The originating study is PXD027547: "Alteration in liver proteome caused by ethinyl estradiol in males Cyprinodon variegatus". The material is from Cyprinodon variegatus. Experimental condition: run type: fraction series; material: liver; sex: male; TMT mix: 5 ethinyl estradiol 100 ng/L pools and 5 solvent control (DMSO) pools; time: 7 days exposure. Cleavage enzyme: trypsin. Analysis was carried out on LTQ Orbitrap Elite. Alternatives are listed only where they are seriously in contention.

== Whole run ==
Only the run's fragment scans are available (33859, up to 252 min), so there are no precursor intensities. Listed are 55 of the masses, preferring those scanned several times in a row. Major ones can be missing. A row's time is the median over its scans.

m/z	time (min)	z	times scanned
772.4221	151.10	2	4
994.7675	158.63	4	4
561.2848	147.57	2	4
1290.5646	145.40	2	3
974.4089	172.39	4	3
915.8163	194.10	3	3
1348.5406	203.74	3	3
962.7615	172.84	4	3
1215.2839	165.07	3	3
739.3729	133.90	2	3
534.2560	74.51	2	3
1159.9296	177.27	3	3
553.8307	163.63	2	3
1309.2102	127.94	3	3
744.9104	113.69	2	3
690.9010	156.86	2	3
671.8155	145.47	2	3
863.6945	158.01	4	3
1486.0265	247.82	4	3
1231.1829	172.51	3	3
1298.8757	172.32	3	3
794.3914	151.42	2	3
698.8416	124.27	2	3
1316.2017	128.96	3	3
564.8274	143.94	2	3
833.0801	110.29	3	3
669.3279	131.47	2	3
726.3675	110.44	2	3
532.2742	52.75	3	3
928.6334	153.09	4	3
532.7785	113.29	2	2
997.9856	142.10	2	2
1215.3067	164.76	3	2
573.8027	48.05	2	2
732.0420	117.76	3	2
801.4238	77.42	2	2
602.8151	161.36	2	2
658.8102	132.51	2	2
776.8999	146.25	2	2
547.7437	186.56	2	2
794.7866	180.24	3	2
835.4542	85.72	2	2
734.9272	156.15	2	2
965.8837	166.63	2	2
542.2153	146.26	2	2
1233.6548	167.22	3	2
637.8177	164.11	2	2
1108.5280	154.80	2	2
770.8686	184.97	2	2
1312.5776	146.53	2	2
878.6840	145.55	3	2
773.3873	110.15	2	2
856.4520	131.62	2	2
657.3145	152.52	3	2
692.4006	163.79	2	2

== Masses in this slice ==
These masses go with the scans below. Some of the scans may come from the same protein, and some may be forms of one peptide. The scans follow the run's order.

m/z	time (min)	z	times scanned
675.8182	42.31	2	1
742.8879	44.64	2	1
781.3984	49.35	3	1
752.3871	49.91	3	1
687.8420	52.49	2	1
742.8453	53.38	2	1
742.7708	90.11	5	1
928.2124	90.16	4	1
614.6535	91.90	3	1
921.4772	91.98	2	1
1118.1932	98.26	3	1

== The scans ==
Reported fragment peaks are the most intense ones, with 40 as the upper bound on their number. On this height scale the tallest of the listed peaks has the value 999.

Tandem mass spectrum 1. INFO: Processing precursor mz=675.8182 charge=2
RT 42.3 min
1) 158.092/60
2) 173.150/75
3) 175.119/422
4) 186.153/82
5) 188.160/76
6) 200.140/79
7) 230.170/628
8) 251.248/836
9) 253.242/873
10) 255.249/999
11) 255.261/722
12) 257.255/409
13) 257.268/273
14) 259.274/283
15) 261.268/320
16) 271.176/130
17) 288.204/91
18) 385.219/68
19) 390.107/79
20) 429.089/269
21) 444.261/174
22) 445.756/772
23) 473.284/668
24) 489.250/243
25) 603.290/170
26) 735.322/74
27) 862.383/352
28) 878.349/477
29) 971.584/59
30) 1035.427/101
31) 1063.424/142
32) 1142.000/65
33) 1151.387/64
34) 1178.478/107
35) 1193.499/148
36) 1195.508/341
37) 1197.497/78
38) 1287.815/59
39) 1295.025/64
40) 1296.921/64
Ranking:
1. [TMT6plex]-SGDNC[Carbamidomethyl]DANIR | 0.99
Source protein: Lysosomal Pro-X carboxypeptidase (A0A3Q2GN20)
Peak annotations: 175.119: y1+ +R; 288.204: y2+ +I; 473.284: y4+ +AN; 862.383: y7+ +NC[Carbamidomethyl]D; 489.250: b3+ +[TMT6plex]-SGD; 603.290: b4+ +N; 878.349: b6+ +C[Carbamidomethyl]D; 1063.424: b8+ +AN; 158.092: y1-NH3+; 271.176: y2-NH3+; 385.219: y3-NH3+; 390.107: int(DNC[Carbamidomethyl]); 230.170: tag ion

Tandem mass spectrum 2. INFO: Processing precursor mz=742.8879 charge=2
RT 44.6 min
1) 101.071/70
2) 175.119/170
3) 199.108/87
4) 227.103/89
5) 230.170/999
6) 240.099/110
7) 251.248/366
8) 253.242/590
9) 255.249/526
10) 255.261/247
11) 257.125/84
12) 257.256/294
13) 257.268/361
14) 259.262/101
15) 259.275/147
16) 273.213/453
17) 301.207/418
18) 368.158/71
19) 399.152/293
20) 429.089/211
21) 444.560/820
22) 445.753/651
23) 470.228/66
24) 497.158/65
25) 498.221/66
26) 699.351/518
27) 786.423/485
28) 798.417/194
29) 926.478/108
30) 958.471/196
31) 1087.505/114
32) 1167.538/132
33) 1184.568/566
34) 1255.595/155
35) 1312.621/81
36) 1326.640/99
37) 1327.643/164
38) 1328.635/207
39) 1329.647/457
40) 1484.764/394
Ranking:
1. [TMT6plex]-APEGDVQQQQR | 0.99
Source protein: Y box binding protein 1 (A0A3Q2DM49)
Peak annotations: 175.119: y1+ +R; 786.423: y6+; 958.471: y8+ +GD; 1087.505: y9+ +E; 1184.568: y10+ +P; 301.207: b1+ +[TMT6plex]-A; 699.351: b5+; 798.417: b6+ +V; 926.478: b7+ +Q; 1167.538: y10-NH3+; 273.213: a1+; 1484.764: precursor+; 399.152: int(PEGD); 498.221: int(PEGDV); 101.071: immonium Q; 230.170: tag ion

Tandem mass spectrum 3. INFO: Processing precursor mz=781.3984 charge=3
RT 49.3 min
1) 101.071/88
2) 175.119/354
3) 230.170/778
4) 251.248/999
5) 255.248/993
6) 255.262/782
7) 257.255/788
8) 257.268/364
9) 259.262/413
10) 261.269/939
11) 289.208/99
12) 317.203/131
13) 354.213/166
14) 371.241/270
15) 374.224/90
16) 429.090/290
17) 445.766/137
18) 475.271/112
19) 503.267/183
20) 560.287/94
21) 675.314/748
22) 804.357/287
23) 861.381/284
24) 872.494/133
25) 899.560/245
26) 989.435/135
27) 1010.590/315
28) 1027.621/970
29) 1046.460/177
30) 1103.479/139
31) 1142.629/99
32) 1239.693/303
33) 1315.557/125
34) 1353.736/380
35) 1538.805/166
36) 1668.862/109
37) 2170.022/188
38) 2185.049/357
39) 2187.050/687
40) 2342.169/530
Ranking:
1. [TMT6plex]-SGEGDEGQGGPDQGNK[TMT6plex]PVR | 0.99
Source protein: Y box binding protein 1 (A0A3Q2DM49)
Peak annotations: 175.119: y1+ +R; 371.241: y3+ +PV; 899.560: y6+ +GNK[TMT6plex]; 1027.621: y7+ +Q; 1239.693: y9+ +PD; 1353.736: y11+ +GG; 317.203: b1+ +[TMT6plex]-S; 374.224: b2+ +G; 503.267: b3+ +E; 560.287: b4+ +G; 675.314: b5+ +D; 804.357: b6+ +E; 861.381: b7+ +G; 989.435: b8+ +Q; 1046.460: b9+ +G; 1103.479: b10+ +G; 1315.557: b12+ +PD; 354.213: y3-NH3+; 1010.590: y7-NH3+; 289.208: a1+; 475.271: a3+; 2342.169: precursor+; 101.071: immonium Q; 230.170: tag ion

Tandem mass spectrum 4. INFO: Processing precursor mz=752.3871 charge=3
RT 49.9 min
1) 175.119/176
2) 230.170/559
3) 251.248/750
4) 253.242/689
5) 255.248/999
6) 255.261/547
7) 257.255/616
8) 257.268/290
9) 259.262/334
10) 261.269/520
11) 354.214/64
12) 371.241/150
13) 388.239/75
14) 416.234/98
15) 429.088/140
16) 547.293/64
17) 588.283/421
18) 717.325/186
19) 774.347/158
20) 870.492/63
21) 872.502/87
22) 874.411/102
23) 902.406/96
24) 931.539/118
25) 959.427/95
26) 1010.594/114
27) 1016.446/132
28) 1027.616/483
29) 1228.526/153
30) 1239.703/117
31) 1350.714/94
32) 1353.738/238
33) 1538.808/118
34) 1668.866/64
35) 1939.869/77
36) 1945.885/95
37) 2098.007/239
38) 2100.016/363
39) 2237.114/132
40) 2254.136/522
Against scan 3, this peptide measures about 87.03 Da lighter. Recurring here: that scan's y1+, y3+, y7+, y9+ and y11+. Moved by the same mass: that scan's b3+ to 416.234 (b2+ here), b5+ to 588.283 (b4+ here), b6+ to 717.325 (b5+ here), b7+ to 774.347 (b6+ here), b8+ to 902.406 (b7+ here).
Ranking:
1. [TMT6plex]-GEGDEGQGGPDQGNK[TMT6plex]PVR | 0.99
Source protein: Y box binding protein 1 (A0A3Q2DM49)
Peak annotations: 175.119: y1+ +R; 371.241: y3+ +PV; 1027.616: y7+; 1239.703: y9+ +PD; 1353.738: y11+ +GG; 416.234: b2+ +[TMT6plex]-GE; 588.283: b4+ +GD; 717.325: b5+ +E; 774.347: b6+ +G; 902.406: b7+ +Q; 959.427: b8+ +G; 1016.446: b9+ +G; 1228.526: b11+ +PD; 354.214: y3-NH3+; 1010.594: y7-NH3+; 388.239: a2+; 874.411: a7+; 230.170: tag ion

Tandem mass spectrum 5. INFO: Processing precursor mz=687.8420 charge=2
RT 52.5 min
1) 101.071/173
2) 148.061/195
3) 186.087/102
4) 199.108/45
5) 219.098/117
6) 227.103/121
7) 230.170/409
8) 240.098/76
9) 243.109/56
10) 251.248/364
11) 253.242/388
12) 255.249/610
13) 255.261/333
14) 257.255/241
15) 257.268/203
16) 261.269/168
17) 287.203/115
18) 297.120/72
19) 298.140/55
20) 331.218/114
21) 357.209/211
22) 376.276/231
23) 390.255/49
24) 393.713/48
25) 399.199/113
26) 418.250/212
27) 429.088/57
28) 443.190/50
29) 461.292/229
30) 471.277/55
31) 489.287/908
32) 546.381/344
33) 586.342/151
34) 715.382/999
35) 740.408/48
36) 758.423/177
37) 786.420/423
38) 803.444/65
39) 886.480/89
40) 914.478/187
Ranking:
1. [TMT6plex]-TSAPEAQQGGAE | 0.99
Source protein: Y box binding protein 1 (A0A3Q2DM49)
Peak annotations: 148.061: y1+ +E; 219.098: y2+ +A; 331.218: b1+ +[TMT6plex]-T; 418.250: b2+ +S; 489.287: b3+ +A; 586.342: b4+ +P; 715.382: b5+ +E; 786.420: b6+ +A; 914.478: b7+ +Q; 443.190: y5-H2O+; 471.277: b3-H2O+; 390.255: a2+; 461.292: a3+; 758.423: a6+; 886.480: a7+; 186.087: int(QG); 199.108: int(PE-CO); 227.103: int(PE); 243.109: int(QGG); 298.140: int(APE); 101.071: immonium Q; 230.170: tag ion

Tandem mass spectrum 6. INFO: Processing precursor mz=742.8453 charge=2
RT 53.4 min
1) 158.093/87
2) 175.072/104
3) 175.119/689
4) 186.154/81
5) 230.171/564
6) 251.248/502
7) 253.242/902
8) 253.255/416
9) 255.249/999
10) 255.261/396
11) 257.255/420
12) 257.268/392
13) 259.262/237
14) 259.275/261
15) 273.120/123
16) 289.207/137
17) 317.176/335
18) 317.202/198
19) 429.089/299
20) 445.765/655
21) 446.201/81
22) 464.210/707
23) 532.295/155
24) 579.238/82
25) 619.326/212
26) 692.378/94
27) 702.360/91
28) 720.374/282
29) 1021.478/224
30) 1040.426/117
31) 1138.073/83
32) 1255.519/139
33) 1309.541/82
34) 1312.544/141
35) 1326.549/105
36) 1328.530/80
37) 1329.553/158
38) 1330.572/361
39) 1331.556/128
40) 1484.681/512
Ranking:
1. [TMT6plex]-SQSSTWDSSDR | 0.99
Source protein: EMAP like 4 (A0A3Q2CQF3)
Peak annotations: 175.119: y1+ +R; 464.210: y4+ +SSD; 579.238: y5+ +D; 1040.426: y9+; 317.202: b1+ +[TMT6plex]-S; 532.295: b3+ +QS; 619.326: b4+ +S; 720.374: b5+ +T; 1021.478: b7+ +WD; 158.093: y1-NH3+; 273.120: y2-NH3+; 446.201: y4-H2O+; 702.360: b5-H2O+; 289.207: a1+; 692.378: a5+; 1484.681: precursor+; 230.171: tag ion

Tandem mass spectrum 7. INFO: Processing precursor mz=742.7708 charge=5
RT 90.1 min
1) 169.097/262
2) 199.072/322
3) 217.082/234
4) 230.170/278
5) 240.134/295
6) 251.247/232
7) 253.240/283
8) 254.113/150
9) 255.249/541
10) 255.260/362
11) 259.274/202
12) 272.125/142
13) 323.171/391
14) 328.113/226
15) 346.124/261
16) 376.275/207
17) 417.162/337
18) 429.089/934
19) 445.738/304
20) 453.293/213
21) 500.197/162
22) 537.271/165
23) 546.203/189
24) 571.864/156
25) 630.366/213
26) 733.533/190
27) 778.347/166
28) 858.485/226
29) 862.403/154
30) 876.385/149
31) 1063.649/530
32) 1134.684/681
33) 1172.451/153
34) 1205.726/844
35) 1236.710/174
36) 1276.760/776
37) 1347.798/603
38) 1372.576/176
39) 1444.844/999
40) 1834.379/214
Ranking:
1. [Acetyl]-SSEAETQQQPPQPAADAESPSSPAAAASAGDK[TMT6plex]K[TMT6plex] | 0.90
Source protein: Y box binding protein 1 (A0A3Q2DM49)
Peak annotations: 376.275: y1+ +K[TMT6plex]; 733.533: y2+ +K[TMT6plex]; 453.293: y4++ +GD; 1063.649: y6+ +SA; 1134.684: y7+ +A; 1205.726: y8+ +A; 1276.760: y9+ +A; 1347.798: y10+ +A; 1444.844: y11+ +P; 858.485: y14++ +PSS; 217.082: b2+ +[Acetyl]-SS; 346.124: b3+ +E; 417.162: b4+ +A; 546.203: b5+ +E; 630.366: y9-NH3++; 199.072: b2-H2O+; 328.113: b3-H2O+; 169.097: int(PA); 240.134: int(PAA); 254.113: int(SPS-H2O); 272.125: int(SPS); 323.171: int(QPP); 230.170: tag ion

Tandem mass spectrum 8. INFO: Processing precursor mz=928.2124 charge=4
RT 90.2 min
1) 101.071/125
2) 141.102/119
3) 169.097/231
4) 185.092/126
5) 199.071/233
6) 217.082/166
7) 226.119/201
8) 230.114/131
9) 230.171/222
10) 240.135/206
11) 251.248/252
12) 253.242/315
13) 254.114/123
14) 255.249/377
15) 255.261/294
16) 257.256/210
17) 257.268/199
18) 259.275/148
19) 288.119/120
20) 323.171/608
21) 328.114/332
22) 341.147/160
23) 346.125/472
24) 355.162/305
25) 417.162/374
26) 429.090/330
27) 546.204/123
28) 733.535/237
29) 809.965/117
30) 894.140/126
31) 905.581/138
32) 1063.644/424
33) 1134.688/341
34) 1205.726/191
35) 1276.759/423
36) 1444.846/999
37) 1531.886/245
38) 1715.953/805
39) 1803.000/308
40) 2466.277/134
Same neutral mass as scan 7, at another charge and at about the same time. Recurring here: scan 7's b4+, b5+, y2+, y6+, y7+, y8+, y9+ and y11+.
Ranking:
1. [Acetyl]-SSEAETQQQPPQPAADAESPSSPAAAASAGDK[TMT6plex]K[TMT6plex] | 0.90
Source protein: Y box binding protein 1 (A0A3Q2DM49)
Peak annotations: 733.535: y2+ +K[TMT6plex]K[TMT6plex]; 905.581: y4+ +GD; 1063.644: y6+ +SA; 1134.688: y7+ +A; 1205.726: y8+ +A; 1276.759: y9+ +A; 1444.846: y11+ +PA; 1531.886: y12+ +S; 809.965: y13++ +S; 1803.000: y15+ +SP; 217.082: b2+ +[Acetyl]-SS; 346.125: b3+ +E; 417.162: b4+ +A; 546.204: b5+ +E; 199.071: b2-H2O+; 328.114: b3-H2O+; 141.102: int(PA-CO); 169.097: int(PA); 185.092: int(SP); 226.119: int(QP); 230.114: int(TQ); 240.135: int(PAA); 288.119: int(SEA); 323.171: int(QPP); 355.162: int(PAAD); 101.071: immonium Q; 230.171: tag ion

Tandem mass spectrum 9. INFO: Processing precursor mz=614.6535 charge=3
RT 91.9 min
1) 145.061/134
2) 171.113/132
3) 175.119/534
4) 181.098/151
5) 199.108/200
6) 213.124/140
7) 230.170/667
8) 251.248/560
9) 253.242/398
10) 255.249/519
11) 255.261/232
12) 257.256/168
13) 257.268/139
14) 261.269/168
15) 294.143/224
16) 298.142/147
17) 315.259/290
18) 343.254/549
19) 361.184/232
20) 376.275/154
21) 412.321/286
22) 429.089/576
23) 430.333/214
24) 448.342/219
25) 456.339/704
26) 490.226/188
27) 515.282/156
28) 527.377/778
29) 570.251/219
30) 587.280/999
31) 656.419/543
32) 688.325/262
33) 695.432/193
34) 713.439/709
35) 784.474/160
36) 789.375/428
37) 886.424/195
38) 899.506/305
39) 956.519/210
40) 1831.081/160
Ranking:
1. [TMT6plex]-IIAEGAN[Deamidated]GPTTPEADR | 0.90
Source protein: Glutamate dehydrogenase (A0A3Q2DRA7)
Peak annotations: 175.119: y1+ +R; 361.184: y3+ +AD; 181.098: y3++; 490.226: y4+ +E; 587.280: y5+ +P; 294.143: y5++; 688.325: y6+ +T; 789.375: y7+ +T; 886.424: y8+ +P; 343.254: b1+ +[TMT6plex]-I; 456.339: b2+ +I; 527.377: b3+ +A; 656.419: b4+ +E; 713.439: b5+ +G; 784.474: b6+ +A; 899.506: b7+ +N[Deamidated]; 956.519: b8+ +G; 570.251: y5-NH3+; 695.432: b5-H2O+; 315.259: a1+; 171.113: int(PT-CO); 199.108: int(PT); 298.142: int(PEA); 230.170: tag ion

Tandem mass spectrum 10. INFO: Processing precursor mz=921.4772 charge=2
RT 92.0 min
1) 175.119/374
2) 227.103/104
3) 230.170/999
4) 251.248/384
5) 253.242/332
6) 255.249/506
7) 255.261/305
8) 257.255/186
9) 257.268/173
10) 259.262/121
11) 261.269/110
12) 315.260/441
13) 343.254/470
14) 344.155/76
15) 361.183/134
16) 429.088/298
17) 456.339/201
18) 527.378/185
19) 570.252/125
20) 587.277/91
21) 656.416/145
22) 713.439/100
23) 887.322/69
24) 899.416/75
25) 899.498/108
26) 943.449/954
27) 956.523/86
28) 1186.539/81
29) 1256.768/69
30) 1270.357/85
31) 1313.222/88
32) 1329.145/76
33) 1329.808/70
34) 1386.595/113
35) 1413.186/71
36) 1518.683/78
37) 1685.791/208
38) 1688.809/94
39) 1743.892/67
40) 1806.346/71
Same neutral mass as scan 9, at another charge and at about the same time. Recurring here: scan 9's b3+, b4+, b5+, b7+, b8+, y1+, y3+ and y5+.
Ranking:
1. [TMT6plex]-IIAEGAN[Deamidated]GPTTPEADR | 0.99
Source protein: Glutamate dehydrogenase (A0A3Q2DRA7)
Peak annotations: 175.119: y1+ +R; 361.183: y3+ +AD; 587.277: y5+ +PE; 943.449: y9+; 1186.539: y12+ +GAN[Deamidated]; 1386.595: y14+ +AE; 343.254: b1+ +[TMT6plex]-I; 456.339: b2+ +I; 527.378: b3+ +A; 656.416: b4+ +E; 713.439: b5+ +G; 899.498: b7+ +AN[Deamidated]; 956.523: b8+ +G; 344.155: y3-NH3+; 570.252: y5-NH3+; 315.260: a1+; 227.103: int(PE); 230.170: tag ion

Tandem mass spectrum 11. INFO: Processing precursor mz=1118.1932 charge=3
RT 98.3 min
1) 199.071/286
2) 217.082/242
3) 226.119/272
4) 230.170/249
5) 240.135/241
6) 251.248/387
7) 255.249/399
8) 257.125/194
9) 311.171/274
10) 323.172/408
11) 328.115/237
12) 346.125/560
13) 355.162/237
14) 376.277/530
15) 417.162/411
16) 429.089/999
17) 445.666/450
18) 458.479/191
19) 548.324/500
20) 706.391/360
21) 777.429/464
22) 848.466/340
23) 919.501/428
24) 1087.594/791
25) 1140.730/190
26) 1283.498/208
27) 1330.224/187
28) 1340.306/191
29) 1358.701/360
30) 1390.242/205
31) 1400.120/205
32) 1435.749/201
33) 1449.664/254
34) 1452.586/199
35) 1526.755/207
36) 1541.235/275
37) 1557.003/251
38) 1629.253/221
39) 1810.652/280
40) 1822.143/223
Relative to scan 7, this peptide measures about 357.26 Da lighter. Shared peaks include that scan's b2+, b3+, b4+ and y1+. Moved by the same mass: scan 7's y6+ to 706.391 (y5+ here), y7+ to 777.429 (y6+ here), y8+ to 848.466 (y7+ here), y9+ to 919.501 (y8+ here), y11+ to 1087.594 (y10+ here).
Ranking:
1. [Acetyl]-SSEAETQQQPPQPAADAESPSSPAAAASAGDK[TMT6plex] | 0.90
Source protein: Y box binding protein 1 (A0A3Q2DM49)
Peak annotations: 376.277: y1+ +K[TMT6plex]; 548.324: y3+ +GD; 706.391: y5+ +SA; 777.429: y6+ +A; 848.466: y7+ +A; 919.501: y8+ +A; 1087.594: y10+ +PA; 1358.701: y13+ +PSS; 217.082: b2+ +[Acetyl]-SS; 346.125: b3+ +E; 417.162: b4+ +A; 199.071: b2-H2O+; 328.115: b3-H2O+; 226.119: int(QP); 240.135: int(PAA); 257.125: int(QQ); 311.171: int(PAAA); 323.172: int(QPP); 355.162: int(PAAD); 230.170: tag ion

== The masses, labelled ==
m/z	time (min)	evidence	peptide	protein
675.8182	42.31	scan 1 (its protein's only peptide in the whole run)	[TMT6plex]-SGDNC[Carbamidomethyl]DANIR	Lysosomal Pro-X carboxypeptidase (A0A3Q2GN20) (rests on one peptide)
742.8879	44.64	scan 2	[TMT6plex]-APEGDVQQQQR	Y box binding protein 1 (A0A3Q2DM49)
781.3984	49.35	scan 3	[TMT6plex]-SGEGDEGQGGPDQGNK[TMT6plex]PVR	Y box binding protein 1 (A0A3Q2DM49)
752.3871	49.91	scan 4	[TMT6plex]-GEGDEGQGGPDQGNK[TMT6plex]PVR	Y box binding protein 1 (A0A3Q2DM49)
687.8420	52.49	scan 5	[TMT6plex]-TSAPEAQQGGAE	Y box binding protein 1 (A0A3Q2DM49)
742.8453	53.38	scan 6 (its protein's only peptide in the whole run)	[TMT6plex]-SQSSTWDSSDR	EMAP like 4 (A0A3Q2CQF3) (rests on one peptide)
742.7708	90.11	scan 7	[Acetyl]-SSEAETQQQPPQPAADAESPSSPAAAASAGDK[TMT6plex]K[TMT6plex]	Y box binding protein 1 (A0A3Q2DM49)
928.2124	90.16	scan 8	[Acetyl]-SSEAETQQQPPQPAADAESPSSPAAAASAGDK[TMT6plex]K[TMT6plex]	Y box binding protein 1 (A0A3Q2DM49)
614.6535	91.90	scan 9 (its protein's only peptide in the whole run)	[TMT6plex]-IIAEGAN[Deamidated]GPTTPEADR	Glutamate dehydrogenase (A0A3Q2DRA7) (rests on one peptide)
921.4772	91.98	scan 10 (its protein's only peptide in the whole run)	[TMT6plex]-IIAEGAN[Deamidated]GPTTPEADR	Glutamate dehydrogenase (A0A3Q2DRA7) (rests on one peptide)
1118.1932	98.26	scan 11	[Acetyl]-SSEAETQQQPPQPAADAESPSSPAAAASAGDK[TMT6plex]	Y box binding protein 1 (A0A3Q2DM49)

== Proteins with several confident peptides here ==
- Scans 2, 3, 4, 5, 7, 8 and 11: 6 peptides of Y box binding protein 1 (A0A3Q2DM49). These scans cover residues 2-34, 167-177, 192-210 and 288-299 of its 299 residues.